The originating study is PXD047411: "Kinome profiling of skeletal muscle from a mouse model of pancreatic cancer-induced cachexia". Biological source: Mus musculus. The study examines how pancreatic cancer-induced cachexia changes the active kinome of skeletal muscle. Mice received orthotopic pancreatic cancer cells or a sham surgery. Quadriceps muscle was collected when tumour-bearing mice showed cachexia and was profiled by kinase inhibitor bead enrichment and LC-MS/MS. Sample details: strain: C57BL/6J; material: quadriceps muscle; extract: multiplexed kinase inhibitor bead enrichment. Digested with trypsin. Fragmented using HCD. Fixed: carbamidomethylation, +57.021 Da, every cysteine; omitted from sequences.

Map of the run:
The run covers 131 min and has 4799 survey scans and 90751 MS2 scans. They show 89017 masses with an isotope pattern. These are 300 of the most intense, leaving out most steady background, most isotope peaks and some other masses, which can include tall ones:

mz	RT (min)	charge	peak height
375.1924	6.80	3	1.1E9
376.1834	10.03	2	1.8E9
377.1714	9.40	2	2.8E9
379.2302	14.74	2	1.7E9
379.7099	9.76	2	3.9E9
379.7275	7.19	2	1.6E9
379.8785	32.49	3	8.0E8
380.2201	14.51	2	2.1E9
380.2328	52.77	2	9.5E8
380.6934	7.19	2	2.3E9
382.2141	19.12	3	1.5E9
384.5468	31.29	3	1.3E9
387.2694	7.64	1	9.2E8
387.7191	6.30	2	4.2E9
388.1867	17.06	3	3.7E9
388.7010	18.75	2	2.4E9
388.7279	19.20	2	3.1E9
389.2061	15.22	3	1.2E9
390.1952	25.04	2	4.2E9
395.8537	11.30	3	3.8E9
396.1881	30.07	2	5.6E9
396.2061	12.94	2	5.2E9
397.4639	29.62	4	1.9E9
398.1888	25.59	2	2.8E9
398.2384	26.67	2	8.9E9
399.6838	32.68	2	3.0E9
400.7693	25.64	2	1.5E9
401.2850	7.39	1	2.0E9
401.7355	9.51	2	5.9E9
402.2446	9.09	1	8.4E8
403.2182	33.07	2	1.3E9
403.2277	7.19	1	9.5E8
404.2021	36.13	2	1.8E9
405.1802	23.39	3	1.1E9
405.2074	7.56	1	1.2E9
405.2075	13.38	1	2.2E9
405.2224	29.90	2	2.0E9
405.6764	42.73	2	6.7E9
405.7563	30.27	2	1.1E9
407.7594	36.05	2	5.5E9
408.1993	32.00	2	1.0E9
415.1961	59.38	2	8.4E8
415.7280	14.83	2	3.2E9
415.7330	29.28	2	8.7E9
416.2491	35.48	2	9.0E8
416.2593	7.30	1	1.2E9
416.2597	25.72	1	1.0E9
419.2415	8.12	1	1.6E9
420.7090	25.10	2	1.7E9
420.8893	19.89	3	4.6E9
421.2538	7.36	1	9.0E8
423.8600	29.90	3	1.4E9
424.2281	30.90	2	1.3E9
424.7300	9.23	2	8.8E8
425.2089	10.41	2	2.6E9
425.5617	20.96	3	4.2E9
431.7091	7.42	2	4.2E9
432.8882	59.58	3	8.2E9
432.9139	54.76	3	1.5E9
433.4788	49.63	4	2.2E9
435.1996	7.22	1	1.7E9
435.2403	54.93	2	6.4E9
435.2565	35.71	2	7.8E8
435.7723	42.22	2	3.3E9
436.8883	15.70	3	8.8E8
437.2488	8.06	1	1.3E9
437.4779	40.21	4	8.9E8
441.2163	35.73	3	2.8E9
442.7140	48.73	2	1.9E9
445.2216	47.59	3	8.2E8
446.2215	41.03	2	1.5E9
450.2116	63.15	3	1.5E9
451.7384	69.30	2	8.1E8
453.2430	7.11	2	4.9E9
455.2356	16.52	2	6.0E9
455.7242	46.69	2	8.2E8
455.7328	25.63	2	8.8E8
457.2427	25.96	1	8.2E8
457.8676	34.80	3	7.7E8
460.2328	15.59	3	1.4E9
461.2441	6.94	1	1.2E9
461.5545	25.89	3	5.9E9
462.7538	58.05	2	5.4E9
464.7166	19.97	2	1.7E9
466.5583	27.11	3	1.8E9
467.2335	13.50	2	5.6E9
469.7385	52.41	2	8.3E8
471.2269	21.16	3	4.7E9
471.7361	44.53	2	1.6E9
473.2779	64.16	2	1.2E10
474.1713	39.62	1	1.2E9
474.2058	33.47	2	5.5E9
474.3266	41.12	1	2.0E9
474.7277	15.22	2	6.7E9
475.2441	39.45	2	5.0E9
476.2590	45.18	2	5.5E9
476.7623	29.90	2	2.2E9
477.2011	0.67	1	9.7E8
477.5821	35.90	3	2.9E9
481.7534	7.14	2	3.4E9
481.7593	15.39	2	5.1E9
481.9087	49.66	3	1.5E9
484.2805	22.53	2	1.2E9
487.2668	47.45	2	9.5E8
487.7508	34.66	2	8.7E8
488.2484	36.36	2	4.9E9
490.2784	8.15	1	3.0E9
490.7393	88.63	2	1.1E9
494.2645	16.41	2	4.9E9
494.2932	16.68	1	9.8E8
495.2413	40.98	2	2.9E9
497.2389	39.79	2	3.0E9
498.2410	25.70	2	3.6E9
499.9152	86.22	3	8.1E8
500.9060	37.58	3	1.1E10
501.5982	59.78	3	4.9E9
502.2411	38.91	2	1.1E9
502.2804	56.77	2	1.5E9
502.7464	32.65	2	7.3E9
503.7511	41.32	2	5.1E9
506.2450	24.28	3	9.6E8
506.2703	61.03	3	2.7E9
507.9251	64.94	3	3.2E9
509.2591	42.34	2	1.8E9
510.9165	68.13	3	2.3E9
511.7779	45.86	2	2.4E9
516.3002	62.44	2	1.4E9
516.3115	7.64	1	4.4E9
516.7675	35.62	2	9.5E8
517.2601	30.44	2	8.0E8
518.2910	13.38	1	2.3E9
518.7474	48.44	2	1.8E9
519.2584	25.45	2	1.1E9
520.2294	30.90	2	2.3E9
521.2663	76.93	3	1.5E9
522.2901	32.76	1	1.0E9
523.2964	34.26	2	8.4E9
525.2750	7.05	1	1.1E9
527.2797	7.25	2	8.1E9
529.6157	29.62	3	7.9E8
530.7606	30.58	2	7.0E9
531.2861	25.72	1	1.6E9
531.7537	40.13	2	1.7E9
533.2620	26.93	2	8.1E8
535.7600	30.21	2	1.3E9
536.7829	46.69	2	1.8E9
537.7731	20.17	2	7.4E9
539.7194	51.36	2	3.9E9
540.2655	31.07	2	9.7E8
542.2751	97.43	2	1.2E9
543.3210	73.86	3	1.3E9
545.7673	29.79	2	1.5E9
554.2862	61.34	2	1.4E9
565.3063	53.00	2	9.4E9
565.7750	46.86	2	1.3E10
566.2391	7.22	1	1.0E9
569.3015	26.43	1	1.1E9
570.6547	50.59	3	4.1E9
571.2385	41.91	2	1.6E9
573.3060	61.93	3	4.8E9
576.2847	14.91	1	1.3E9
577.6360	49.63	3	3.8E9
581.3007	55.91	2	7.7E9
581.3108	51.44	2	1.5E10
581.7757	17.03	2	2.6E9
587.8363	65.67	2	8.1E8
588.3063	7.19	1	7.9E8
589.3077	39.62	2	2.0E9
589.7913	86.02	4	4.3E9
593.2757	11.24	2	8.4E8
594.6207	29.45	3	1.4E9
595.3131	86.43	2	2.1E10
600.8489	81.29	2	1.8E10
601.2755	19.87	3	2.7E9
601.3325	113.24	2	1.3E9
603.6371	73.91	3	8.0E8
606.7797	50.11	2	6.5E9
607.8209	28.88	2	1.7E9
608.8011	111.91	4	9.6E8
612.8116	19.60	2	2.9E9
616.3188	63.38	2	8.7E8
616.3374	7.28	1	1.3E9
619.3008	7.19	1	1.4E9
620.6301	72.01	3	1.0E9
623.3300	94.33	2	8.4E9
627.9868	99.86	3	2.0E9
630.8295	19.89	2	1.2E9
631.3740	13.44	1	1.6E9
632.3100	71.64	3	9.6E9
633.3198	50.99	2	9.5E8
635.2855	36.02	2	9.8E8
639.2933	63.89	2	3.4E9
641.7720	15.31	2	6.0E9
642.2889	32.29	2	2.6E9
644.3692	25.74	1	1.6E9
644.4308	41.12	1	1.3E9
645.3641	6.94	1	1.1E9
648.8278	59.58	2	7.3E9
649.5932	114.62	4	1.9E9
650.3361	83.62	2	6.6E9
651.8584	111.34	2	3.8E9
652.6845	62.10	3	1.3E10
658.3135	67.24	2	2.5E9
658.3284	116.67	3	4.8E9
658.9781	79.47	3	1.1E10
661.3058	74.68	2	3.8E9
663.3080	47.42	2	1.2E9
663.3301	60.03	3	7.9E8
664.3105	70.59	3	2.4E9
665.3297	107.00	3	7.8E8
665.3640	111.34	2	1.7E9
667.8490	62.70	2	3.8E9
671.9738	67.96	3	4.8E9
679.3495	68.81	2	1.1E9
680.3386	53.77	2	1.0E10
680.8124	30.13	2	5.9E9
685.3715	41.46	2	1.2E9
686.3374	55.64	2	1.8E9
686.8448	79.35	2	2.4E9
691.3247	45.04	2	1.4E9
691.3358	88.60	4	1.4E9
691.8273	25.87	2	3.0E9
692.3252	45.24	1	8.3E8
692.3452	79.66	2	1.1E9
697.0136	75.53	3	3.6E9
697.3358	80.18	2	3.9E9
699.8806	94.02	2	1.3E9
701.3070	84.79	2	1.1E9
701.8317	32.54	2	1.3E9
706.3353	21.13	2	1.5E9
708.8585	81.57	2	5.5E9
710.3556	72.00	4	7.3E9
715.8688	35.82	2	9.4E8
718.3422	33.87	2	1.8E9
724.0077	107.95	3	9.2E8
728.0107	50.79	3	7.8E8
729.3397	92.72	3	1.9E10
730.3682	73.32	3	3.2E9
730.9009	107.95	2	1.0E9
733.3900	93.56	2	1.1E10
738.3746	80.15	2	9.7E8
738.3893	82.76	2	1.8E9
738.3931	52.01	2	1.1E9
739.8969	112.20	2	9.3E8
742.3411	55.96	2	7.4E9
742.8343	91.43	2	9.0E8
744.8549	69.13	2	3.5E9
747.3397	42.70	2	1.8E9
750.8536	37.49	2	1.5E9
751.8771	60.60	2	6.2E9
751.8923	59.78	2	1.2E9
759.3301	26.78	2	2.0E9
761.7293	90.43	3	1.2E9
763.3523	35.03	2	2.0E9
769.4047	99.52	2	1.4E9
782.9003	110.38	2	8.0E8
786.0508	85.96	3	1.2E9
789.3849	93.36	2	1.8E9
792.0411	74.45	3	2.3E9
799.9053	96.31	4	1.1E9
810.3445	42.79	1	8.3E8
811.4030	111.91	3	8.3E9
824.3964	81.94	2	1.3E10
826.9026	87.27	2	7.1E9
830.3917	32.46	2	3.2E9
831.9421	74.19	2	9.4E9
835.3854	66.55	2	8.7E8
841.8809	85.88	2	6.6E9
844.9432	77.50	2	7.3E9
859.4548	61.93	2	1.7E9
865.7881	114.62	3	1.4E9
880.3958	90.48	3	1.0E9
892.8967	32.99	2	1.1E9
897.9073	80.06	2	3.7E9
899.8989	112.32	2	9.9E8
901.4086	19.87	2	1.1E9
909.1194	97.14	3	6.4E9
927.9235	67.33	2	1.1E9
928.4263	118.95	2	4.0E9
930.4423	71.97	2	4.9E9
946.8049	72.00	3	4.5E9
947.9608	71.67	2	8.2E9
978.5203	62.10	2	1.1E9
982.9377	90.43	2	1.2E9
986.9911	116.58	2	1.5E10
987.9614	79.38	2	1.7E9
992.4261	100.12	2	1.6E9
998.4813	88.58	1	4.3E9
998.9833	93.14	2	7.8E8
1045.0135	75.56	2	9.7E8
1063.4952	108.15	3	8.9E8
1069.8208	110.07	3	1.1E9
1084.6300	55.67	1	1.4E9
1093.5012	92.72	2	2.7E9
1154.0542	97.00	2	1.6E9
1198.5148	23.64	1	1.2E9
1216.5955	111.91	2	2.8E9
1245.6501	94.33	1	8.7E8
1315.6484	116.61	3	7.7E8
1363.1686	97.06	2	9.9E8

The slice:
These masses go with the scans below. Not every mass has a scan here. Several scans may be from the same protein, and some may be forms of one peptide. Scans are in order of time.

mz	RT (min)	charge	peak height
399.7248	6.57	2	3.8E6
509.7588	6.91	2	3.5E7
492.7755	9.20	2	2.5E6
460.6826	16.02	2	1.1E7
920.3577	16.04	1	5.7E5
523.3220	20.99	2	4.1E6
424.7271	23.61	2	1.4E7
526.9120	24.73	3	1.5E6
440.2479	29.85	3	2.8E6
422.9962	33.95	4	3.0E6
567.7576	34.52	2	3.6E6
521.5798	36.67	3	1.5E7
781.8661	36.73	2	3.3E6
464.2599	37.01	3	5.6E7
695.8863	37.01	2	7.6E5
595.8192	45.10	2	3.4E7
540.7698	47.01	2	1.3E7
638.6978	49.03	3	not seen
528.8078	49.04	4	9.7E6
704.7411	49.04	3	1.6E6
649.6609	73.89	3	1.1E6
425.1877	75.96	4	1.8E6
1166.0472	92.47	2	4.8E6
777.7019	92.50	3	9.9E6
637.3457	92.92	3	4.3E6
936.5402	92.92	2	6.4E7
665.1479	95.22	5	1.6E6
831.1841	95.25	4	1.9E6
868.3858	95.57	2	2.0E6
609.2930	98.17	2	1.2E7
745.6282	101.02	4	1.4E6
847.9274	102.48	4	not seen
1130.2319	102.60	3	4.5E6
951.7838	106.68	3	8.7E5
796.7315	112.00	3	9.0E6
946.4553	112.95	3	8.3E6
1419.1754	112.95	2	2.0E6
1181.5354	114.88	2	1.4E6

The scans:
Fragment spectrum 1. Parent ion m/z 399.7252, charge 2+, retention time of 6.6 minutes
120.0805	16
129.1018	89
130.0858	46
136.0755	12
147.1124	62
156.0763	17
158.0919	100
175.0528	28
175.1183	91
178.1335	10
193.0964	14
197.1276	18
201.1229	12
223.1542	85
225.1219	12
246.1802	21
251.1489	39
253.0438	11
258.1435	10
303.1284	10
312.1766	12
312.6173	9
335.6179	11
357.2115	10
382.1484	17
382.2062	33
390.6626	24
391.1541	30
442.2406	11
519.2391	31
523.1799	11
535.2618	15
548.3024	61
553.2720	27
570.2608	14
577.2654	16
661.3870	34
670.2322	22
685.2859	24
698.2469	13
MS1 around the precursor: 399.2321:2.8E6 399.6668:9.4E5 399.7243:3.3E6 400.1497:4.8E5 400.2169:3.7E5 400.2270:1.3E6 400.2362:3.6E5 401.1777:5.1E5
Peptide matches:
- HISSQVK 95%
Protein: Titin (Ttn, A2ASS6)
Annotation: 129.1018 y1-H2O | 223.1542 a2 | 147.1124 y1 | 548.3024 y5 | 130.0858 y1-NH3 | 251.1489 b2 | 661.3870 y6 | 553.2720 b5 | 246.1802 y2 | 535.2618 b5-H2O | 357.2115 y3-NH3 | 303.1284 int. SSQ

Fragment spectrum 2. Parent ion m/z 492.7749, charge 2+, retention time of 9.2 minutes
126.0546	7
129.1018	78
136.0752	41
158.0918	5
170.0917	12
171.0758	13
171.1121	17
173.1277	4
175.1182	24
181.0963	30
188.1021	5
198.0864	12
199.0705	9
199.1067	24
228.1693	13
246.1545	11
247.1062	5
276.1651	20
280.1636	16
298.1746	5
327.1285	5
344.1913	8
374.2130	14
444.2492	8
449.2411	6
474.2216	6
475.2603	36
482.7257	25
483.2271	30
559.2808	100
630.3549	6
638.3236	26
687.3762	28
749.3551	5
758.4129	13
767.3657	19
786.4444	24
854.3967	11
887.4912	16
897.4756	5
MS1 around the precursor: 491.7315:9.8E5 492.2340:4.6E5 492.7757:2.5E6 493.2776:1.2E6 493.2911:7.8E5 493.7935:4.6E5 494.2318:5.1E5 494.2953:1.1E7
Peptide matches:
- PTVKPGETR 99%
Protein: Titin (Ttn, A2ASS6)
Annotation: 559.2808 y5 | 181.0963 b2-H2O | 687.3762 y6 | 786.4444 y7 | 175.1182 y1 | 199.1067 b2 | 276.1651 y2 | 171.1121 a2 | 280.1636 b3-H2O | 887.4912 y8 | 228.1693 int. VK | 344.1913 y6++ | 444.2492 y8++ | 298.1746 b3 | 158.0918 y1-NH3

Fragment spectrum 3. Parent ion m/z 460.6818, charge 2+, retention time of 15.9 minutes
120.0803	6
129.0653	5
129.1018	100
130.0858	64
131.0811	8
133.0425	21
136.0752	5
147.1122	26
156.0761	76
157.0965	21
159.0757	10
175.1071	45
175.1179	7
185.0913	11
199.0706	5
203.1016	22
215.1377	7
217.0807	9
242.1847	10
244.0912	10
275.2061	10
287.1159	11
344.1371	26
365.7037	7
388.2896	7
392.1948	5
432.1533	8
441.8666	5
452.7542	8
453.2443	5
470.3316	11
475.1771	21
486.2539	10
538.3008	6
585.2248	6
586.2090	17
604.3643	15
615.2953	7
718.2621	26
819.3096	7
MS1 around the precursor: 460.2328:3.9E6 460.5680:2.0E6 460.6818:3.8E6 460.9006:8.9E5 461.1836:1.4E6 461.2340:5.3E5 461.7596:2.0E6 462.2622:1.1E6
Peptide matches:
- TTDQMGMH 99%
Protein: Titin (Ttn, A2ASS6)
Annotation: 156.0761 y1 | 175.1071 a2 | 344.1371 y3 | 718.2621 y6 | 203.1016 b2 | 475.1771 y4 | 586.2090 y5-NH3 | 287.1159 y2 | 185.0913 b2-H2O | 432.1533 int. DQMG | 819.3096 y7

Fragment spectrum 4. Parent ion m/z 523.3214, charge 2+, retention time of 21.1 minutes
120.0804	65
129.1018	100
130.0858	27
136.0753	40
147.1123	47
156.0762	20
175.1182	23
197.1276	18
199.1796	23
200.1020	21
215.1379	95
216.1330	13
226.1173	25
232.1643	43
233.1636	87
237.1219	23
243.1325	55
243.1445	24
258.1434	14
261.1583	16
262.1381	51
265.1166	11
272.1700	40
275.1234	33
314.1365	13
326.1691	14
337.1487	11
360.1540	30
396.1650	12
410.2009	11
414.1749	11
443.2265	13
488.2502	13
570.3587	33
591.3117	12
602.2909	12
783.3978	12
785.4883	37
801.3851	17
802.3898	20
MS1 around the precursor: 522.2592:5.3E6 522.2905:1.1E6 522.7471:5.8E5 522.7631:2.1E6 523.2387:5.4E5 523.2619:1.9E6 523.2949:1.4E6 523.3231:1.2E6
Peptide matches:
- FISKPVVQK 50%
Protein: Titin (Ttn, A2ASS6), if the peptide is right
Annotation: 129.1018 y1-H2O | 233.1636 a2 | 120.0804 immonium F | 147.1123 y1 | 785.4883 y7 | 570.3587 y5 | 130.0858 y1-NH3 | 243.1445 b2-H2O | 261.1583 b2 | 258.1434 y2-NH3

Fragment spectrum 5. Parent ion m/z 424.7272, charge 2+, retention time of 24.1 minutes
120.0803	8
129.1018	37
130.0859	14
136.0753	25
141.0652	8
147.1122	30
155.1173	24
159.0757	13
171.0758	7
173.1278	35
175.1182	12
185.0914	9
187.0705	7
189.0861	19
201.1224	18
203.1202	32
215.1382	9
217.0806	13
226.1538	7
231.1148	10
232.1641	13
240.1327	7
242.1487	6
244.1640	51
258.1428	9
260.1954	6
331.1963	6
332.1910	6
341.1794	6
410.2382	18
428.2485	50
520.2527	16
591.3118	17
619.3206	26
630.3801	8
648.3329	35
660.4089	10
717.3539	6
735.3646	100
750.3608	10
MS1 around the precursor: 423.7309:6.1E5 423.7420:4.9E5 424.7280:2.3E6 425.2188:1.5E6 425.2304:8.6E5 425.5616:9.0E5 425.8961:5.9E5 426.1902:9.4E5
Peptide matches:
- ISGYPSPK 99%
Protein: Titin (Ttn, A2ASS6)
Annotation: 735.3646 y7 | 244.1640 y2 | 428.2485 y4 | 129.1018 y1-H2O | 173.1278 a2 | 648.3329 y6 | 147.1122 y1 | 136.0753 immonium Y | 201.1224 b2 | 410.2382 y4-H2O | 591.3118 y5 | 130.0859 y1-NH3 | 185.0914 int. PS | 258.1428 b3 | 226.1538 y2-H2O | 240.1327 b3-H2O | 717.3539 y7-H2O | 331.1963 y3

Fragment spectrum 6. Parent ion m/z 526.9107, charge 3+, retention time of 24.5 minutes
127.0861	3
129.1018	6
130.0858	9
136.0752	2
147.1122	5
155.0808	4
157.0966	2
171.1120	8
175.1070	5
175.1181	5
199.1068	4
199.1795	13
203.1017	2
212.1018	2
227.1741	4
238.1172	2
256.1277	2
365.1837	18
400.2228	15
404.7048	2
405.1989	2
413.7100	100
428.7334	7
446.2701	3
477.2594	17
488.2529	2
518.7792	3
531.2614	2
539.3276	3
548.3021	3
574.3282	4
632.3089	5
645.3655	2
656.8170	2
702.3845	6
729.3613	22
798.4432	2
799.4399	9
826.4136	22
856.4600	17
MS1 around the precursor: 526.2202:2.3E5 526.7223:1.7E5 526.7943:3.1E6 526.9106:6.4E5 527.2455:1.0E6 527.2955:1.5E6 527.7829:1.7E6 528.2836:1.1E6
Peptide matches:
- TTDQM(ox)GMHISSQVK 50%
- TTDQMGM(ox)HISSQVK 40%
Same sequence; the site is what is uncertain.
Protein: Titin (Ttn, A2ASS6)
Annotation under the best match: 130.0858 y1-NH3 | 129.1018 y1-H2O | 175.1070 a2 | 147.1122 y1 | 548.3021 y5 | 203.1017 b2 | 798.4432 y7
Probably mixed in: TPGPGAQSALR, charge 2, m/z 527.78; its peaks: 175.1181 y1 | 199.1068 b2 | 256.1277 b3 | 446.2701 y4 | 574.3282 y5 | 645.3655 y6 | 702.3845 y7 | 799.4399 y8 | 856.4600 y9

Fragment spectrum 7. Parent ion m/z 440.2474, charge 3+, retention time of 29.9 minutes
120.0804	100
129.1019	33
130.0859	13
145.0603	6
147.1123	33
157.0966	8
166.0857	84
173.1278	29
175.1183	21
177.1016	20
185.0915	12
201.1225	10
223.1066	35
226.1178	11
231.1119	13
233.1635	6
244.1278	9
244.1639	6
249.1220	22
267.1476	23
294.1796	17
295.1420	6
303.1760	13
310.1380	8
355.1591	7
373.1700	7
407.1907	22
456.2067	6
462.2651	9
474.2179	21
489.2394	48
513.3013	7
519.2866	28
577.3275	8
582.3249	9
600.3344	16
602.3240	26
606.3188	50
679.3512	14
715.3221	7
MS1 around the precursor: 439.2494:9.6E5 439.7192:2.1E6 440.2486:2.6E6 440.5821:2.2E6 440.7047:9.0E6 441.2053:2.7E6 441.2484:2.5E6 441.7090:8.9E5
Peptide matches:
- KEVGVSISGSTVR 99%
Protein: Titin (Ttn, A2ASS6)
Annotation: 606.3188 y6 | 519.2866 y5 | 175.1183 y1 | 600.3344 b6 | 582.3249 b6-H2O | 462.2651 y4 | 513.3013 b5

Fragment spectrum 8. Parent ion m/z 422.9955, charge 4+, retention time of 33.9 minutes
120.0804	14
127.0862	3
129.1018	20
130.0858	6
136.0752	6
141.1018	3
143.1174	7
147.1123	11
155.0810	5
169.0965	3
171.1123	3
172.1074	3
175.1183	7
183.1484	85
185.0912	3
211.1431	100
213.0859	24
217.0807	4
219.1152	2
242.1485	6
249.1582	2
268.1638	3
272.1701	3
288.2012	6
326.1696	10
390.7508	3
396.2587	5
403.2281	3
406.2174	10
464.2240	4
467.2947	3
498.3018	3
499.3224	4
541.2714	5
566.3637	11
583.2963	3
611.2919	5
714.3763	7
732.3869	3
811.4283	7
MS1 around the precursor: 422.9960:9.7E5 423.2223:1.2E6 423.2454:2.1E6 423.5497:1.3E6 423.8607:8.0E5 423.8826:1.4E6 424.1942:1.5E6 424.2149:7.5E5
Peptide matches:
- AVKPAVIQAPSETHIK 99%
Protein: Titin (Ttn, A2ASS6)
Annotation: 129.1018 y1-H2O | 566.3637 b6 | 147.1123 y1 | 406.2174 y7++ | 143.1174 a2 | 714.3763 y6 | 811.4283 y7 | 130.0858 y1-NH3 | 396.2587 b4 | 171.1123 b2 | 141.1018 b3-H2O++ | 498.3018 y4 | 467.2947 b5

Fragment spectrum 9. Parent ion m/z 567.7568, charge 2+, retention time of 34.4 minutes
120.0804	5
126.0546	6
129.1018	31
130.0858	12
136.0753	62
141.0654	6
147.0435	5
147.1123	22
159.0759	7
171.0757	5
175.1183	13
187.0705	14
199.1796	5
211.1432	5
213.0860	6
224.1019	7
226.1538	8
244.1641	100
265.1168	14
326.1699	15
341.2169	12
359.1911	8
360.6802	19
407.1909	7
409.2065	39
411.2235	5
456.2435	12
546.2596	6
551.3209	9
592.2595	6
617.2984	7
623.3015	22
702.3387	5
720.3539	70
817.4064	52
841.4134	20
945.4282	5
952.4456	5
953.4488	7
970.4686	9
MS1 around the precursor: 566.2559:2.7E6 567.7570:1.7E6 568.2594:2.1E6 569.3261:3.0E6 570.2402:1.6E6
Peptide matches:
- ADMPPPDTYK 99%
Protein: Titin (Ttn, A2ASS6)
Annotation: 720.3539 y6 | 136.0753 immonium Y | 817.4064 y7 | 409.2065 y7++ | 129.1018 y1-H2O | 147.1123 y1 | 623.3015 y5 | 360.6802 y6++ | 265.1168 int. TY | 187.0705 b2 | 130.0858 y1-NH3 | 407.1909 int. PPPD | 159.0759 a2 | 213.0860 int. PD | 411.2235 y3 | 702.3387 y6-H2O

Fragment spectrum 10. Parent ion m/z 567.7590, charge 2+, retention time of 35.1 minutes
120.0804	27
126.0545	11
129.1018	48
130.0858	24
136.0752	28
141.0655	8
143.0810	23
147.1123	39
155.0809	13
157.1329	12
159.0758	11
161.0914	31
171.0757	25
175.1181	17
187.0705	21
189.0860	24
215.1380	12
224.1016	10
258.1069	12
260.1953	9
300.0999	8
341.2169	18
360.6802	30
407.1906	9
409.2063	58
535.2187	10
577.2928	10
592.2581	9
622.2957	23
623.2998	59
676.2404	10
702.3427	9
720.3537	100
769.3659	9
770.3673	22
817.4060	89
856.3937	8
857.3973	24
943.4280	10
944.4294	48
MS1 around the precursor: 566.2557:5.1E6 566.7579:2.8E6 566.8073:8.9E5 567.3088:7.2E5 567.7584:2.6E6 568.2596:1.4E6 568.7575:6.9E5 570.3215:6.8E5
Same precursor as scan 9. Shared peaks include that scan's b2, y1, y5, y6, y6++, y7 and y7++.
Peptide matches:
- ADMPPPDTYK 99%
Protein: Titin (Ttn, A2ASS6)
Annotation: 720.3537 y6 | 817.4060 y7 | 623.2998 y5 | 409.2063 y7++ | 129.1018 y1-H2O | 147.1123 y1 | 360.6802 y6++ | 136.0752 immonium Y | 130.0858 y1-NH3 | 187.0705 b2 | 159.0758 a2 | 407.1906 int. PPPD | 702.3427 y6-H2O | 300.0999 b3-H2O

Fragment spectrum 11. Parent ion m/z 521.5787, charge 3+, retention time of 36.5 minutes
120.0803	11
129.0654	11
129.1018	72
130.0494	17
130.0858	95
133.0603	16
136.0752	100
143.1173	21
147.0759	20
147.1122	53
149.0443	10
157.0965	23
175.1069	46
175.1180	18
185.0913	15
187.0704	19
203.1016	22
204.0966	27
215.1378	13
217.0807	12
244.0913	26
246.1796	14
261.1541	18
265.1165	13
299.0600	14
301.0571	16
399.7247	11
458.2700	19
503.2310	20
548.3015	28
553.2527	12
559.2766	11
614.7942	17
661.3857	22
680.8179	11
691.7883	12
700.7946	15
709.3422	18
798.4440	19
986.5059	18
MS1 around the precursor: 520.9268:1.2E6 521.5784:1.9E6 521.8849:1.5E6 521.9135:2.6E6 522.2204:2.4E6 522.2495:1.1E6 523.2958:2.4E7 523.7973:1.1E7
Relative to scan 3, the neutral mass is about 642.37 Da heavier. Recurring here: that scan's b2. Moved by the same mass: scan 3's y1 to 798.4440 (y7 here), y3 to 986.5059 (y9 here).
Peptide matches:
- TTDQMGMHISSQVK 99%
Protein: Titin (Ttn, A2ASS6)
Annotation: 130.0858 y1-NH3 | 129.1018 y1-H2O | 147.1122 y1 | 175.1069 a2 | 548.3015 y5 | 203.1016 b2 | 661.3857 y6 | 798.4440 y7 | 986.5059 y9 | 614.7942 y11-NH3++ | 185.0913 b2-H2O | 246.1796 y2 | 559.2766 y10++ | 399.7247 y7++ | 680.8179 y12++

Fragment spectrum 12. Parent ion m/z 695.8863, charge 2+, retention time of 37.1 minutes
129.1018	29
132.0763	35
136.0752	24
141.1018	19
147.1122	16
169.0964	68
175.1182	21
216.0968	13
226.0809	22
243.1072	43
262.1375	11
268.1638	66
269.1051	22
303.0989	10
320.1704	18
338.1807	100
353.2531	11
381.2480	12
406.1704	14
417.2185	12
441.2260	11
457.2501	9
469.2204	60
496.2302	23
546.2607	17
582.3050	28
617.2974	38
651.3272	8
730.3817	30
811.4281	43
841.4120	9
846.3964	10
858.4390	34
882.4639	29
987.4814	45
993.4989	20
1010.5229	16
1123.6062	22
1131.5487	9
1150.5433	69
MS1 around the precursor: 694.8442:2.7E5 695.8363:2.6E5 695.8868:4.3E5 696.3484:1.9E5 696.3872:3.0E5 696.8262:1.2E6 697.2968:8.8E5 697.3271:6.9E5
Against scan 8, the neutral mass is about 298.19 Da lighter. The peaks in common include that scan's y1 and y7. Shifted by that mass: scan 8's b5 to 169.0964 (b2 here), b6 to 268.1638 (b3 here).
Peptide matches:
- PAVIQAPSETHIK 99%
Protein: Titin (Ttn, A2ASS6)
Annotation: 169.0964 b2 | 268.1638 b3 | 811.4281 y7 | 129.1018 y1-H2O | 882.4639 y8 | 1123.6062 y10 | 993.4989 y9-NH3 | 141.1018 a2 | 147.1122 y1 | 1010.5229 y9 | 381.2480 b4 | 353.2531 a4

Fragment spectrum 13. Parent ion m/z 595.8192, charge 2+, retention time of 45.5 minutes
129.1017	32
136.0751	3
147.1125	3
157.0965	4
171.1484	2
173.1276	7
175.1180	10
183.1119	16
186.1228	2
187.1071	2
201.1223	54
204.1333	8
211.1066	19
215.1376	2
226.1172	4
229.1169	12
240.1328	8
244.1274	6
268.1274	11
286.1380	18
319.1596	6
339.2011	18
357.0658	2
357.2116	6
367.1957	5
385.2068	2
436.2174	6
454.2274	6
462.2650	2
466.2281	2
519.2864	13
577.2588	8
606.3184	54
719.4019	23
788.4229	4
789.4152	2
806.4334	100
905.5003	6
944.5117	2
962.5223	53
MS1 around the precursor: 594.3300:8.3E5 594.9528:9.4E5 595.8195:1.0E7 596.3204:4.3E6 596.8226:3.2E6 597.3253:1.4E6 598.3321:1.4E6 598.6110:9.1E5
Against scan 7, this peptide measures about 128.10 Da lighter. Shared peaks include that scan's y1, y4, y5 and y6. Moved by the same mass: that scan's b5 to 385.2068 (b4 here).
Peptide matches:
- EVGVSISGSTVR 99%
Protein: Titin (Ttn, A2ASS6)
Annotation: 806.4334 y8 | 606.3184 y6 | 201.1223 a2 | 962.5223 y10 | 129.1017 int. VG-CO | 719.4019 y7 | 211.1066 b2-H2O | 286.1380 b3 | 519.2864 y5 | 229.1169 b2 | 268.1274 b3-H2O | 175.1180 y1 | 905.5003 y9 | 357.2116 a4 | 454.2274 b5-H2O | 244.1274 int. GVS | 367.1957 b4-H2O | 788.4229 y8-H2O | 226.1172 int. GVS-H2O | 157.0965 int. VG | 385.2068 b4 | 944.5117 y10-H2O | 462.2650 y4 | 187.1071 int. VS

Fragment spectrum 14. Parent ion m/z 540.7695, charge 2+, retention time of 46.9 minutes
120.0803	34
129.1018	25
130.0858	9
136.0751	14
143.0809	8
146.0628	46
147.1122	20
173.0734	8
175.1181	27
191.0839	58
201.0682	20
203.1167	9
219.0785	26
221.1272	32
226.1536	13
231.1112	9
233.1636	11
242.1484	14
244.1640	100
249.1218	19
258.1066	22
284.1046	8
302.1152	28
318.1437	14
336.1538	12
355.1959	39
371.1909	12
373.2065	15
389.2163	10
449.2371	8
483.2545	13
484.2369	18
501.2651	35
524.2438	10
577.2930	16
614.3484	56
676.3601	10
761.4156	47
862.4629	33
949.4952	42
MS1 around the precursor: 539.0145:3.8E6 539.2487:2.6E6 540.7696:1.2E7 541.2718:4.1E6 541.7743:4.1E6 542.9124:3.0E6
Peptide matches:
- MSTFIQEPK 99%
Protein: Titin (Ttn, A2ASS6)
Annotation: 244.1640 y2 | 191.0839 a2 | 614.3484 y5 | 761.4156 y6 | 949.4952 y8 | 355.1959 y3-H2O | 501.2651 y4 | 120.0803 immonium F | 862.4629 y7 | 221.1272 int. TF-CO | 302.1152 b3-H2O | 219.0785 b2 | 129.1018 y1-H2O | 258.1066 int. QE | 147.1122 y1 | 201.0682 b2-H2O | 249.1218 int. TF | 484.2369 y4-NH3 | 373.2065 y3 | 318.1437 int. STF-H2O | 242.1484 int. IQ | 483.2545 y4-H2O | 226.1536 y2-H2O | 371.1909 int. IQE | 336.1538 int. STF | 389.2163 int. FIQ | 231.1112 int. TF-H2O | 130.0858 y1-NH3 | 449.2371 int. STFI

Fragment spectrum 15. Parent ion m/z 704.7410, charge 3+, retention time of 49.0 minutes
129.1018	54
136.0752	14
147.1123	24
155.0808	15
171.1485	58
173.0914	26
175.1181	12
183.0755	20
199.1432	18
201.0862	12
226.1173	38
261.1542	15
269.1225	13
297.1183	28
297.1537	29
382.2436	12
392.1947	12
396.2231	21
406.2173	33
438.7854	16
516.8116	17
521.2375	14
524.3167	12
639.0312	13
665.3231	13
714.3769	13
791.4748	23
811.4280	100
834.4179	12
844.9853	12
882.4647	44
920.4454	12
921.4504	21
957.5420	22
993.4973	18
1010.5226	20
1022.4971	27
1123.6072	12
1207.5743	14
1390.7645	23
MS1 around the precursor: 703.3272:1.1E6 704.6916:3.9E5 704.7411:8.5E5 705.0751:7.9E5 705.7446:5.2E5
Relative to scan 8, this peptide measures about 423.25 Da heavier. The peaks in common include that scan's y1, y6, y7 and y7++.
Peptide matches:
- VVPQAVKPAVIQAPSETHIK 90%
Protein: Titin (Ttn, A2ASS6)
Annotation: 811.4280 y7 | 171.1485 a2 | 129.1018 y1-H2O | 882.4647 y8 | 226.1173 int. PQ | 406.2173 y7++ | 297.1537 int. PQA | 147.1123 y1 | 1390.7645 y13 | 957.5420 y18++ | 396.2231 int. VPQA | 1010.5226 y9 | 993.4973 y9-NH3 | 199.1432 b2 | 665.3231 int. PSETHI | 714.3769 y6 | 844.9853 y16++ | 1123.6072 y10 | 524.3167 int. PQAVK

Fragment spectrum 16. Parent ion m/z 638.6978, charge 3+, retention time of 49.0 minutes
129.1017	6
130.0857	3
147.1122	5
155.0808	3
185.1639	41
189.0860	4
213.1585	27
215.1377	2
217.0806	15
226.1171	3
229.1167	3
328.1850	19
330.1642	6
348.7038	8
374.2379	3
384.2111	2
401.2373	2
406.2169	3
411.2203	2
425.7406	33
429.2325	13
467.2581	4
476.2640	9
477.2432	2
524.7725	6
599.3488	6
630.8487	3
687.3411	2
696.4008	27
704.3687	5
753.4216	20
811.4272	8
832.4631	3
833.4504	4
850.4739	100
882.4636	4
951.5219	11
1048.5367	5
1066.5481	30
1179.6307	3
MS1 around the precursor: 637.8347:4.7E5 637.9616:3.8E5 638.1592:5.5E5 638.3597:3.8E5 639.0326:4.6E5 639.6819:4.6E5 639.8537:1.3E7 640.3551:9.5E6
Against scan 15, the neutral mass is about 198.13 Da lighter. Shared peaks include scan 15's y1, y7, y7++ and y8.
Peptide matches:
- PQAVKPAVIQAPSETHIK 60%
Protein: Titin (Ttn, A2ASS6), if the peptide is right
Annotation: 811.4272 y7 | 129.1017 y1-H2O | 147.1122 y1 | 882.4636 y8 | 226.1171 b2 | 406.2169 y7++ | 130.0857 y1-NH3

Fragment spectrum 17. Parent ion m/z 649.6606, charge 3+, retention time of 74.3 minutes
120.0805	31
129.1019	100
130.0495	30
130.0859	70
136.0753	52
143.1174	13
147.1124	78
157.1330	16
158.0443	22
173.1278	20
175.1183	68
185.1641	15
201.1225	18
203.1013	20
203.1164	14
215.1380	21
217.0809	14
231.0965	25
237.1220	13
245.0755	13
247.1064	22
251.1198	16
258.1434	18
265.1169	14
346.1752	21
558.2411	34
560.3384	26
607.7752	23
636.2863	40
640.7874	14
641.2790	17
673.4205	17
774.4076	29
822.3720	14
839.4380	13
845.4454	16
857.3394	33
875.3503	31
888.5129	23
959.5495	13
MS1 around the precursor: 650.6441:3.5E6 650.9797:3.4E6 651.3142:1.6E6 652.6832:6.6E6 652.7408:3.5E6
Peptide matches:
- TEHGYEASIAGSAIATLQK 90%
Protein: Titin (Ttn, A2ASS6)
Annotation: 129.1019 y1-H2O | 147.1124 y1 | 130.0859 y1-NH3 | 136.0753 immonium Y | 857.3394 b8-H2O | 875.3503 b8 | 560.3384 y5 | 231.0965 b2 | 888.5129 y9 | 203.1013 a2 | 258.1434 y2-NH3 | 673.4205 y6 | 959.5495 y10

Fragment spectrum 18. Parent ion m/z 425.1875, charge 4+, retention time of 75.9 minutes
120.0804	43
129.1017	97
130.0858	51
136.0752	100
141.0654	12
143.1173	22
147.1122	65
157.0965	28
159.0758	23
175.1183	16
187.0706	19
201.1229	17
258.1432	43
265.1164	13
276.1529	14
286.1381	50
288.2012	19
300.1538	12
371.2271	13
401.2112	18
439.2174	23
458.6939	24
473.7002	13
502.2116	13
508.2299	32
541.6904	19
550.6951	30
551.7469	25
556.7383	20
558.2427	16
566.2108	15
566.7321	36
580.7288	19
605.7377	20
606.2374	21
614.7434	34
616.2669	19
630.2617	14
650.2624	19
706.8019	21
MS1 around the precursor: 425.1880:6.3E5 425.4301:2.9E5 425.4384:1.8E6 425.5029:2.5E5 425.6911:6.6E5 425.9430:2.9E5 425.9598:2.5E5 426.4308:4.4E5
Peptide matches:
- VGEIAPGFAYSEYEK, carrying a calcium ion in place of two protons (+37.947 Da) at an undetermined site 90%
Protein: Titin (Ttn, A2ASS6)
Annotation: 136.0752 immonium Y | 129.1017 a2 | 147.1122 y1 | 130.0858 y1-NH3 | 286.1381 b3 | 120.0804 immonium F | 258.1432 a3 | 614.7434 y10++ | 157.0965 b2 | 439.2174 y3 | 159.0758 int. GE-CO | 606.2374 y10-H2O++ iso1 | 706.8019 y12++ | 605.7377 y10-H2O++ | 650.2624 y11++ | 187.0706 int. GE | 566.2108 y9++ | 276.1529 y2 | 300.1538 int. GEI

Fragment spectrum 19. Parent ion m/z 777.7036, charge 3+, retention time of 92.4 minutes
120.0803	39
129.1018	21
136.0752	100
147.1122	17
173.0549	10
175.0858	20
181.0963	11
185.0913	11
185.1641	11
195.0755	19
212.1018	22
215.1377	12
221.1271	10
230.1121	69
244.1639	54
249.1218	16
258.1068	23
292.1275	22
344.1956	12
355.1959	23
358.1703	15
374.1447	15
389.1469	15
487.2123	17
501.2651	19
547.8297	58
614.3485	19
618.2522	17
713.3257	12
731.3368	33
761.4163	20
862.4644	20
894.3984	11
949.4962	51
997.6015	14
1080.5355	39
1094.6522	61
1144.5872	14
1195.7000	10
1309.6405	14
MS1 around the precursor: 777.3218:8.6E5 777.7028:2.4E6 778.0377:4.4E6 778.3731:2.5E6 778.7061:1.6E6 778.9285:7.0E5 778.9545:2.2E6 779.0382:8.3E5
Against scan 14, this peptide measures about 1250.56 Da heavier. The peaks in common include scan 14's y1, y2, y4, y5, y6, y7 and y8.
Peptide matches:
- TQQEMLYQTQMSTFIQEPK 99%
Protein: Titin (Ttn, A2ASS6)
Annotation: 136.0752 immonium Y | 230.1121 b2 | 244.1639 y2 | 949.4962 y8 | 1080.5355 y9 | 120.0803 immonium F | 731.3368 b6 | 258.1068 int. QE | 355.1959 y3-H2O | 292.1275 int. YQ | 212.1018 b2-H2O | 129.1018 y1-H2O | 862.4644 y7 | 761.4163 y6 | 614.3485 y5 | 501.2651 y4 | 618.2522 b5 | 147.1122 y1 | 487.2123 b4 | 249.1218 int. TF | 389.1469 int. QEM | 358.1703 b3 | 1309.6405 y11 | 713.3257 b6-H2O | 894.3984 b7 | 221.1271 int. TF-CO

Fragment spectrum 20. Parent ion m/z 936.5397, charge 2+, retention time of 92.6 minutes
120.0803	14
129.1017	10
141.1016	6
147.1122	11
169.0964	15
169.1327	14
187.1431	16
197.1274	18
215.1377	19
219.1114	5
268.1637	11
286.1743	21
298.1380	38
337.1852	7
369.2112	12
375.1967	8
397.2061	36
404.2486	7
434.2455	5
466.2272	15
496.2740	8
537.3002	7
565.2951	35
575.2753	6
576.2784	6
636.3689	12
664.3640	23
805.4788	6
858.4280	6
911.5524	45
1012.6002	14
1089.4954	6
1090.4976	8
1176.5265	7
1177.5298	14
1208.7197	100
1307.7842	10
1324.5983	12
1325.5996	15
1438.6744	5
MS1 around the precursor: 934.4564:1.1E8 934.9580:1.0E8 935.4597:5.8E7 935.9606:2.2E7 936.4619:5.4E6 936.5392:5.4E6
Peptide matches:
- VPAPAEVPVTPPTLVSGLK 90%
Protein: Titin (Ttn, A2ASS6)
Annotation: 1208.7197 y12 | 911.5524 y9 | 298.1380 int. PAE | 397.2061 int. PAEV | 565.2951 b6 | 664.3640 b7 | 215.1377 int. TL | 197.1274 b2 | 187.1431 int. TL-CO | 169.0964 int. PA | 466.2272 int. PAPAE | 1012.6002 y10 | 169.1327 a2 | 636.3689 a7 | 147.1122 y1 | 268.1637 b3 | 129.1017 y1-H2O | 1307.7842 y13 | 337.1852 int. PAPA | 404.2486 y4 | 537.3002 a6 | 141.1016 int. PA-CO

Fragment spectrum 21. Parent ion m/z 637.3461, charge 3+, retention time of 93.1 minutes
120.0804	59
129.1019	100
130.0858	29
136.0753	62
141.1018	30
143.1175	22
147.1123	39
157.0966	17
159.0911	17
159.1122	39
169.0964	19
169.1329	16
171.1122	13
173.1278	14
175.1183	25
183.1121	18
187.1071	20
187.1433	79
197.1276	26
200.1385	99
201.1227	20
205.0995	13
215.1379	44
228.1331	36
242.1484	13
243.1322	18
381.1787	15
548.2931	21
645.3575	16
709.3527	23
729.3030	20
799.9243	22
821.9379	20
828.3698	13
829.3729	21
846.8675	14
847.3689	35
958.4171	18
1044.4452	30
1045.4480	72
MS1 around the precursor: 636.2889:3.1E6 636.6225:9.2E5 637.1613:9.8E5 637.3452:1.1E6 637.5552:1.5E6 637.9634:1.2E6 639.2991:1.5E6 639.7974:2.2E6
Peptide matches: unassigned

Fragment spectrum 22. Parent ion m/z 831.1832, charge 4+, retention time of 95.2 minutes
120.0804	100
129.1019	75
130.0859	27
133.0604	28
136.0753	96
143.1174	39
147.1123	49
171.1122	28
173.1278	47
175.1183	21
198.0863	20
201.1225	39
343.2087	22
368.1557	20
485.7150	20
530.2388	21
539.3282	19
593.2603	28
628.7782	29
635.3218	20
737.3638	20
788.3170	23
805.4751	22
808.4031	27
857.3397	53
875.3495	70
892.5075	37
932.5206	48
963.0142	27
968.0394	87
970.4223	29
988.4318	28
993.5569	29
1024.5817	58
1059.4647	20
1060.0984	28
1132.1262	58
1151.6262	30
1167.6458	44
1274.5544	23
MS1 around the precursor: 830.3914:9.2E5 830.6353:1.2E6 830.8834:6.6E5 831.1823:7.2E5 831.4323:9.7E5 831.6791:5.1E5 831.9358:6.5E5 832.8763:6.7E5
Peptide matches:
- TEHGYEASIAGSAIATLQKELSATSSTQKITK 90%
Protein: Titin (Ttn, A2ASS6)
Annotation: 136.0753 immonium Y | 968.0394 y18++ | 129.1019 y1-H2O | 875.3495 b8 | 1132.1262 y22++ | 1024.5817 y19++ | 857.3397 b8-H2O | 147.1123 y1 | 932.5206 y17++ | 173.1278 int. SI-CO | 1167.6458 y23++ | 201.1225 int. SI | 892.5075 y8 | 1151.6262 y11 | 628.7782 b13-H2O++ | 970.4223 b9-H2O | 993.5569 y9 | 988.4318 b9 | 1060.0984 y20++ | 593.2603 b12-H2O++ | 130.0859 y1-NH3 | 788.3170 b7 | 1274.5544 b13 | 805.4751 y7 | 530.2388 b10++ | 485.7150 b9-H2O++ | 1059.4647 b10 | 368.1557 b3

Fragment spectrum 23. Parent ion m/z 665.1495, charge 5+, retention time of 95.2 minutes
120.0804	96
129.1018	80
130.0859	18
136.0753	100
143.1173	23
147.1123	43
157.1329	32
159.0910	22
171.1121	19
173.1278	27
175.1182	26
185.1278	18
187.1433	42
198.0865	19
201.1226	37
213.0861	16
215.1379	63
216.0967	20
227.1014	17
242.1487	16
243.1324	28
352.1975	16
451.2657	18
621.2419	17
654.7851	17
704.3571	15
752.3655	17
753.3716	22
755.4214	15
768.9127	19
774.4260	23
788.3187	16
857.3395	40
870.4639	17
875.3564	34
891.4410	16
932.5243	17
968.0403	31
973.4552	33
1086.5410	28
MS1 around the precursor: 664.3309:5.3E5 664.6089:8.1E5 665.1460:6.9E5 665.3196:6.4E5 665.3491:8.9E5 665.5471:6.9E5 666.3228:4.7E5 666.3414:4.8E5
The same neutral mass as scan 22, at another charge and at about the same time. Shared peaks include that scan's b7, b8, y1, y17++ and y18++.
Peptide matches:
- TEHGYEASIAGSAIATLQKELSATSSTQKITK 60%
Protein: Titin (Ttn, A2ASS6), if the peptide is right
Annotation: 136.0753 immonium Y | 129.1018 y1-H2O | 147.1123 y1 | 857.3395 b8-H2O | 875.3564 b8 | 968.0403 y18++ | 753.3716 b22+++ | 216.0967 int. AGS | 198.0865 int. AGS-H2O | 130.0859 y1-NH3 | 932.5243 y17++ | 213.0861 b2-H2O | 242.1487 int. IAG | 788.3187 b7

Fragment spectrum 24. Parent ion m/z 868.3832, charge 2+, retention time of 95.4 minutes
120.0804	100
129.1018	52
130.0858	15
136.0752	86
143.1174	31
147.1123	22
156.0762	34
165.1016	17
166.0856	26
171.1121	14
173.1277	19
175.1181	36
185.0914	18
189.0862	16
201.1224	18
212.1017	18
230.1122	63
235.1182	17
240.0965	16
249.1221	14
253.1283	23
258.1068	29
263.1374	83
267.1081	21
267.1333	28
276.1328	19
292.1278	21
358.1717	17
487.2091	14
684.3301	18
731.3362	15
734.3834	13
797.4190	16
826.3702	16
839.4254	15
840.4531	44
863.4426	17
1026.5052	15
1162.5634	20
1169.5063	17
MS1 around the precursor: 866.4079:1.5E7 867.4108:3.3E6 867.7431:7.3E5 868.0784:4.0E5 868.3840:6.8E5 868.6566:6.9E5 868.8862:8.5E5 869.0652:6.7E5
Compared with scan 19, this peptide measures about 595.34 Da lighter. Shared peaks include that scan's b2, b3, b4 and b6. Moved by the same mass: that scan's y7 to 267.1333 (y2 here).
Peptide matches:
- TQQEMLYQTQMSTF 90%
Protein: Titin (Ttn, A2ASS6)
Annotation: 120.0804 immonium F | 136.0752 immonium Y | 230.1122 b2 | 267.1333 y2 | 166.0856 y1 | 212.1017 b2-H2O | 358.1717 b3 | 731.3362 b6 | 487.2091 b4 | 249.1221 y2-H2O

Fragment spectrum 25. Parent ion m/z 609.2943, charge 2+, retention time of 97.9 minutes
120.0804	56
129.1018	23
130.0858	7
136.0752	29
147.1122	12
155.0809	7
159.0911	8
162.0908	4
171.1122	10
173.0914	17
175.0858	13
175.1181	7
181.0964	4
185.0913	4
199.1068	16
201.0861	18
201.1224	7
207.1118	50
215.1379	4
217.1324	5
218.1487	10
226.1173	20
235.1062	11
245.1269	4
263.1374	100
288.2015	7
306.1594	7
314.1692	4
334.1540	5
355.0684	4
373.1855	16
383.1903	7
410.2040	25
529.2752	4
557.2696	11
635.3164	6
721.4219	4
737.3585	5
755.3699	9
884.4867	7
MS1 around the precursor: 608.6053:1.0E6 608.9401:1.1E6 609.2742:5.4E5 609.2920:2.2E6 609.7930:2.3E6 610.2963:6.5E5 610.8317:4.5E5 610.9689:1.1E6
Peptide matches:
- AEPTPSPQFPF 70%
Protein: Titin (Ttn, A2ASS6), if the peptide is right
Annotation: 263.1374 y2 | 120.0804 immonium F | 410.2040 y3 | 201.0861 b2 | 173.0914 a2 | 373.1855 int. PQF | 557.2696 int. PSPQF | 383.1903 int. PTPS | 635.3164 y5 | 245.1269 y2-H2O

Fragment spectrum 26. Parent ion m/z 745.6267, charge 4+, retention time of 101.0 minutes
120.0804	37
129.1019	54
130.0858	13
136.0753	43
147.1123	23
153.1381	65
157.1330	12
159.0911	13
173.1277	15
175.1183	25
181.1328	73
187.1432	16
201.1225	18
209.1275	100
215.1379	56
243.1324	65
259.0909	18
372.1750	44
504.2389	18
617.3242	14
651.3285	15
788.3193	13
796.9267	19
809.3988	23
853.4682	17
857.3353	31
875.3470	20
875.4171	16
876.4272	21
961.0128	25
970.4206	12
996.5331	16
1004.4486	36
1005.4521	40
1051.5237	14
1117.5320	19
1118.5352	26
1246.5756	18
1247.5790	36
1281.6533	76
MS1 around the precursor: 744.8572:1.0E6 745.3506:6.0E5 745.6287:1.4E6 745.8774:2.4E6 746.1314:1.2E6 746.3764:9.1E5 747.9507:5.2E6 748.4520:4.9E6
Compared with scan 22, the neutral mass is about 342.23 Da lighter. The peaks in common include scan 22's b7, b8 and y1. Shifted by that mass, divided by the ion's charge: that scan's y9 to 651.3285 (y6 here), y11 to 809.3988 (y8 here), y18++ to 796.9267 (y15++ here), y19++ to 853.4682 (y16++ here), y22++ to 961.0128 (y19++ here).
Peptide matches:
- TEHGYEASIAGSAIATLQKELSATSSTQK 90%
Protein: Titin (Ttn, A2ASS6)
Annotation: 129.1019 y1-H2O | 136.0753 immonium Y | 857.3353 b8-H2O | 961.0128 y19++ | 809.3988 y8 | 147.1123 y1 | 875.3470 b8 | 796.9267 y15++ | 853.4682 y16++ | 996.5331 y20++ | 651.3285 y6 | 1051.5237 y10 | 130.0858 y1-NH3 | 788.3193 b7 | 970.4206 b9-H2O
Probably mixed in: IEELEEEIEAER, charge 2, m/z 744.85; its peaks: 175.1183 y1 | 243.1324 b2 | 372.1750 b3 | 504.2389 y4 | 617.3242 y5 | 1004.4486 y8 | 1117.5320 y9 | 1246.5756 y10

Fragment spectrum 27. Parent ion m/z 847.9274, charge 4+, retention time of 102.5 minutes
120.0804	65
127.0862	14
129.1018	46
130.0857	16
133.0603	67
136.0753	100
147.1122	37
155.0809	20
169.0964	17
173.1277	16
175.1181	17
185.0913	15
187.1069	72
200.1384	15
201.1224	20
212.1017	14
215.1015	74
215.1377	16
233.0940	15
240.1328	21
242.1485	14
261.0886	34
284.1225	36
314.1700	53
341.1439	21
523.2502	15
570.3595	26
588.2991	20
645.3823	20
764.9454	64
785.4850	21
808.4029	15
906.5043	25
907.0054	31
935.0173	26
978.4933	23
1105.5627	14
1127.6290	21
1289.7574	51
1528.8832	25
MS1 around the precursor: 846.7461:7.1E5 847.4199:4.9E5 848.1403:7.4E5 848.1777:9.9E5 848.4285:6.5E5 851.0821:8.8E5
Peptide matches:
- DVVMTDTSITEEQAGPGEPAAPFFISKPVVQK 90%
Protein: Titin (Ttn, A2ASS6)
Annotation: 215.1015 b2 | 187.1069 a2 | 120.0804 immonium F | 764.9454 y14++ | 314.1700 b3 | 1289.7574 y11 | 129.1018 y1-H2O | 147.1122 y1 | 284.1225 int. PGE | 907.0054 y17++ iso1 | 570.3595 y5 | 935.0173 y18++ | 906.5043 y17++ | 1528.8832 y14 | 785.4850 y7 | 240.1328 int. PAA | 341.1439 int. GPGE | 155.0809 int. GP | 201.1224 int. SI | 645.3823 y11++ | 169.0964 int. PA | 215.1377 int. IT | 130.0857 y1-NH3 | 173.1277 int. SI-CO | 523.2502 int. PGEPAA | 233.0940 int. MT | 127.0862 int. GP-CO | 212.1017 int. GPG

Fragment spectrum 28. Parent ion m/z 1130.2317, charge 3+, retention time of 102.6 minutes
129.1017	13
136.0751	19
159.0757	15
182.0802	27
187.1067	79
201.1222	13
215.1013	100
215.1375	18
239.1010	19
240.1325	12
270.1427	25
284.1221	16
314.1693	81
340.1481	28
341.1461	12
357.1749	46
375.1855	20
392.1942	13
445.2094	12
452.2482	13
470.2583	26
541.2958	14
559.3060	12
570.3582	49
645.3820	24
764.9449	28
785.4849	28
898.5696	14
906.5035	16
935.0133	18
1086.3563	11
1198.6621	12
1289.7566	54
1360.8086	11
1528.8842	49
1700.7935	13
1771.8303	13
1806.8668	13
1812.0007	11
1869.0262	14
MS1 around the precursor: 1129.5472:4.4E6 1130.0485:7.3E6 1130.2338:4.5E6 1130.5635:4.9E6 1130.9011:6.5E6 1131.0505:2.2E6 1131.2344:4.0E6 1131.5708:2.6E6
The same neutral mass as scan 27, at another charge and at about the same time. Recurring here: that scan's y5, y7, y11, y11++, y14, y14++, y17++ and y18++.
Peptide matches:
- DVVMTDTSITEEQAGPGEPAAPFFISKPVVQK 90%
Protein: Titin (Ttn, A2ASS6)
Annotation: 215.1013 b2 | 314.1693 b3 | 187.1067 a2 | 1289.7566 y11 | 1528.8842 y14 | 570.3582 y5 | 785.4849 y7 | 764.9449 y14++ | 645.3820 y11++ | 935.0133 y18++ | 215.1375 int. IT | 906.5035 y17++ | 284.1221 int. PGE | 898.5696 y8 | 1869.0262 y18 | 201.1222 int. SI | 129.1017 y1-H2O | 392.1942 int. PFF | 240.1325 int. PAA | 341.1461 int. GPGE | 445.2094 b4 | 1812.0007 y17

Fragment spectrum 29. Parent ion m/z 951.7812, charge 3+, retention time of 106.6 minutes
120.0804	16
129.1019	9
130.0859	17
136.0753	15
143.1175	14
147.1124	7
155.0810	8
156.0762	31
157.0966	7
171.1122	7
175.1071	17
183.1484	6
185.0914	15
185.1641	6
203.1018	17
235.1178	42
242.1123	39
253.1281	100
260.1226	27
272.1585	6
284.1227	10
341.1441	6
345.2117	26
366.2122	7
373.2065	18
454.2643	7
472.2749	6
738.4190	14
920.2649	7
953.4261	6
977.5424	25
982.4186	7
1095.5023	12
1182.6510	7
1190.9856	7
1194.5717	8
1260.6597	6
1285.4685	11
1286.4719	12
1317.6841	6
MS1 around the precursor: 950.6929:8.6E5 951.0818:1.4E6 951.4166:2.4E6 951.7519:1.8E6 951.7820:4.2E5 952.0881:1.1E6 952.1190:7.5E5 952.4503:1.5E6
Peptide matches:
- DVVM(ox)TDTSITEEQAGPGEPAAPFFISK 60%
Protein: Titin (Ttn, A2ASS6), if the peptide is right
Annotation: 977.5424 y9 | 130.0859 y1-NH3 | 120.0804 immonium F | 738.4190 y6 | 129.1019 y1-H2O | 147.1124 y1 | 1260.6597 y12 | 1317.6841 y13

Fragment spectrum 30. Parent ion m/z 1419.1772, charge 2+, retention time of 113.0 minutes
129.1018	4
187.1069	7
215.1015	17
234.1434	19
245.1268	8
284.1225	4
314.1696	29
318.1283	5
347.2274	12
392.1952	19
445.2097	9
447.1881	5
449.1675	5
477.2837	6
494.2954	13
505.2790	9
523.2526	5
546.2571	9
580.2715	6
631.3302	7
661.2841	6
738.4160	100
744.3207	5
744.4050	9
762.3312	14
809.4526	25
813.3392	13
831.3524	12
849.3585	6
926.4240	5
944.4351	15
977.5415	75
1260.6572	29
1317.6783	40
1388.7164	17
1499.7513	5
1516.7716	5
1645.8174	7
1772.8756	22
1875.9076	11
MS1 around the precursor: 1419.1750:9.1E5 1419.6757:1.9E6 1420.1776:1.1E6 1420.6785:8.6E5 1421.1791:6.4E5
Relative to scan 28, the neutral mass is about 551.33 Da lighter. Recurring here: scan 28's b2, b3 and b4. Shifted by that mass: scan 28's y8 to 347.2274 (y3 here), y11 to 738.4160 (y6 here), y14 to 977.5415 (y9 here), y17 to 1260.6572 (y12 here), y18 to 1317.6783 (y13 here).
Peptide matches:
- DVVMTDTSITEEQAGPGEPAAPFFISK 99%
Protein: Titin (Ttn, A2ASS6)
Annotation: 738.4160 y6 | 977.5415 y9 | 1317.6783 y13 | 314.1696 b3 | 1260.6572 y12 | 809.4526 y7 | 392.1952 int. PFF | 234.1434 y2 | 215.1015 b2 | 1388.7164 y14 | 944.4351 b9-H2O | 762.3312 b7 | 494.2954 y4 | 831.3524 b8-H2O | 347.2274 y3 | 1875.9076 y18 | 546.2571 b5 | 505.2790 int. PFFI | 445.2097 b4 | 245.1268 int. PF | 187.1069 a2 | 1645.8174 y16 | 661.2841 b6 | 849.3585 b8 | 447.1881 int. VMTD | 1499.7513 y15-NH3 | 1516.7716 y15 | 318.1283 int. TDT | 744.3207 b7-H2O | 523.2526 int. PGEPAA | 449.1675 int. MTDT | 129.1018 y1-H2O | 284.1225 int. PGE

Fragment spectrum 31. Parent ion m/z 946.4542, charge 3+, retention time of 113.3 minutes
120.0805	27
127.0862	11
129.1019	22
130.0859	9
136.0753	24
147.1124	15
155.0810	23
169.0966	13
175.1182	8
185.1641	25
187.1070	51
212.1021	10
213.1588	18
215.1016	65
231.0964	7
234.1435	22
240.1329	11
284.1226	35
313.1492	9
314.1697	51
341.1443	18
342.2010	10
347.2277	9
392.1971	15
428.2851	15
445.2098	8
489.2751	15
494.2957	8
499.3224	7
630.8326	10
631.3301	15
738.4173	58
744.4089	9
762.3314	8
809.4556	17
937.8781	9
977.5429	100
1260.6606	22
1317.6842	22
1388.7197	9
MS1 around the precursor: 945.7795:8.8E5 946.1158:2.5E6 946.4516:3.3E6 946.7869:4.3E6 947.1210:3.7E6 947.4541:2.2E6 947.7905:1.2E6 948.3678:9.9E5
Same neutral mass as scan 30, in a different charge state and at about the same time. Shared peaks include scan 30's y3, y4, y6, y7, y9, y12, y13 and y14.
Peptide matches:
- DVVMTDTSITEEQAGPGEPAAPFFISK 99%
Protein: Titin (Ttn, A2ASS6)
Annotation: 977.5429 y9 | 215.1016 b2 | 738.4173 y6 | 187.1070 a2 | 314.1697 b3 | 284.1226 int. PGE | 120.0805 immonium F | 155.0810 int. GP | 1317.6842 y13 | 129.1019 y1-H2O | 234.1435 y2 | 1260.6606 y12 | 341.1443 int. GPGE | 809.4556 y7 | 147.1124 y1 | 631.3301 y12++ iso1 | 489.2751 y9++ | 392.1971 int. PFF | 169.0966 int. PA | 240.1329 int. PAA | 127.0862 int. GP-CO | 630.8326 y12++ | 212.1021 int. GPG | 1388.7197 y14 | 130.0859 y1-NH3 | 347.2277 y3 | 494.2957 y4 | 445.2098 b4 | 762.3314 b7 | 231.0964 int. TE

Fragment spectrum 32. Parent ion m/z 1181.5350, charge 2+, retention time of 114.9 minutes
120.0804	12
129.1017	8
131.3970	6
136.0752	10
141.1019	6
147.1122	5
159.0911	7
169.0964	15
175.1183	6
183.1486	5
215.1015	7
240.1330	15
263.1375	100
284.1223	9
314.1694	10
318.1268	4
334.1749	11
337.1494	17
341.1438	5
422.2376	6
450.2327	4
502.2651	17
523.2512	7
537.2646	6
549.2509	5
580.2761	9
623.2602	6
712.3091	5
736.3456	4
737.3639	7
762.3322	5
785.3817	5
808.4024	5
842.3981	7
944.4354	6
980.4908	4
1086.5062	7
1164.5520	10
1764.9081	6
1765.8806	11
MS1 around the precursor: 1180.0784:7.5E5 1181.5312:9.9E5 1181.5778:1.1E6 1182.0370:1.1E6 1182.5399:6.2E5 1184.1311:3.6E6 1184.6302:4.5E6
Against scan 30, the neutral mass is about 475.28 Da lighter. The peaks in common include scan 30's b2, b3 and b7. Shifted by that mass: scan 30's y6 to 263.1375 (y2 here), y7 to 334.1749 (y3 here), y9 to 502.2651 (y5 here), y12 to 785.3817 (y8 here), y13 to 842.3981 (y9 here).
Peptide matches:
- DVVMTDTSITEEQAGPGEPAAPF 90%
Protein: Titin (Ttn, A2ASS6)
Annotation: 263.1375 y2 | 502.2651 y5 | 240.1330 int. PAA | 169.0964 int. PA | 120.0804 immonium F | 334.1749 y3 | 314.1694 b3 | 284.1223 int. PGE | 523.2512 int. PGEPAA | 215.1015 b2 | 842.3981 y9 | 141.1019 int. PA-CO | 944.4354 b9-H2O | 762.3322 b7 | 785.3817 y8 | 341.1438 int. GPGE | 318.1268 int. TDT

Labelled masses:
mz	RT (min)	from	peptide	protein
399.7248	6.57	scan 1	HISSQVK	Ttn
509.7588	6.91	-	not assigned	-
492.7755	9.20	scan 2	PTVKPGETR	Ttn
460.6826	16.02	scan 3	TTDQMGMH	Ttn
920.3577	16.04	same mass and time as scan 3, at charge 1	TTDQMGMH	Ttn
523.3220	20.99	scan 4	FISKPVVQK (uncertain)	Ttn, if the peptide is right
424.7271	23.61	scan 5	ISGYPSPK	Ttn
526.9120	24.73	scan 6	TTDQM(ox)GMHISSQVK (site uncertain)	Ttn
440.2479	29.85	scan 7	KEVGVSISGSTVR	Ttn
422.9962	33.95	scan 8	AVKPAVIQAPSETHIK	Ttn
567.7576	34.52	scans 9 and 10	ADMPPPDTYK	Ttn
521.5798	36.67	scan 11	TTDQMGMHISSQVK	Ttn
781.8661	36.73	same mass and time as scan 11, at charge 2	TTDQMGMHISSQVK	Ttn
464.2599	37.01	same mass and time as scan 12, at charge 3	PAVIQAPSETHIK	Ttn
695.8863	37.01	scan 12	PAVIQAPSETHIK	Ttn
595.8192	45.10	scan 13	EVGVSISGSTVR	Ttn
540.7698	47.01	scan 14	MSTFIQEPK	Ttn
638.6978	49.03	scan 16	PQAVKPAVIQAPSETHIK (uncertain)	Ttn, if the peptide is right
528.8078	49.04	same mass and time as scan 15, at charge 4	VVPQAVKPAVIQAPSETHIK	Ttn
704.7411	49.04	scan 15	VVPQAVKPAVIQAPSETHIK	Ttn
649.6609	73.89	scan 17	TEHGYEASIAGSAIATLQK	Ttn
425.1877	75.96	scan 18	VGEIAPGFAYSEYEK + a calcium ion in place of two protons (+37.947 Da) (site open)	Ttn
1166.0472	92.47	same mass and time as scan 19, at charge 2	TQQEMLYQTQMSTFIQEPK	Ttn
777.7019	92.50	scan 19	TQQEMLYQTQMSTFIQEPK	Ttn
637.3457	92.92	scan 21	not assigned	-
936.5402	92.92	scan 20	VPAPAEVPVTPPTLVSGLK	Ttn
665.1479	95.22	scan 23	TEHGYEASIAGSAIATLQKELSATSSTQKITK (uncertain)	Ttn, if the peptide is right
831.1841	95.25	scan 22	TEHGYEASIAGSAIATLQKELSATSSTQKITK	Ttn
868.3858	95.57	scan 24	TQQEMLYQTQMSTF	Ttn
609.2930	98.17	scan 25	AEPTPSPQFPF (uncertain)	Ttn, if the peptide is right
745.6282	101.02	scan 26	TEHGYEASIAGSAIATLQKELSATSSTQK	Ttn
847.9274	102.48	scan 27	DVVMTDTSITEEQAGPGEPAAPFFISKPVVQK	Ttn
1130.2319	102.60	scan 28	DVVMTDTSITEEQAGPGEPAAPFFISKPVVQK	Ttn
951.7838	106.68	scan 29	DVVM(ox)TDTSITEEQAGPGEPAAPFFISK (uncertain)	Ttn, if the peptide is right
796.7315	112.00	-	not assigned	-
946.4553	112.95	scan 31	DVVMTDTSITEEQAGPGEPAAPFFISK	Ttn
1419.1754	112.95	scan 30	DVVMTDTSITEEQAGPGEPAAPFFISK	Ttn
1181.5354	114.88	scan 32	DVVMTDTSITEEQAGPGEPAAPF	Ttn

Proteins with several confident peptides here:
- Scans 1, 2, 3, 5, 6, 7, 8, 9, 10, 11, 12, 13, 14, 15, 17, 18, 19, 20, 22, 24, 26, 27, 28, 30, 31 and 32: 22 peptides of Titin (Ttn, A2ASS6). These scans cover residues 760-793, 827-858, 863-871, 885-894, 903-915, 935-953, 969-976, 1063-1094 and 1185-1218 of its 35213 residues. Scans 4, 16, 23, 25 and 29 may belong here too.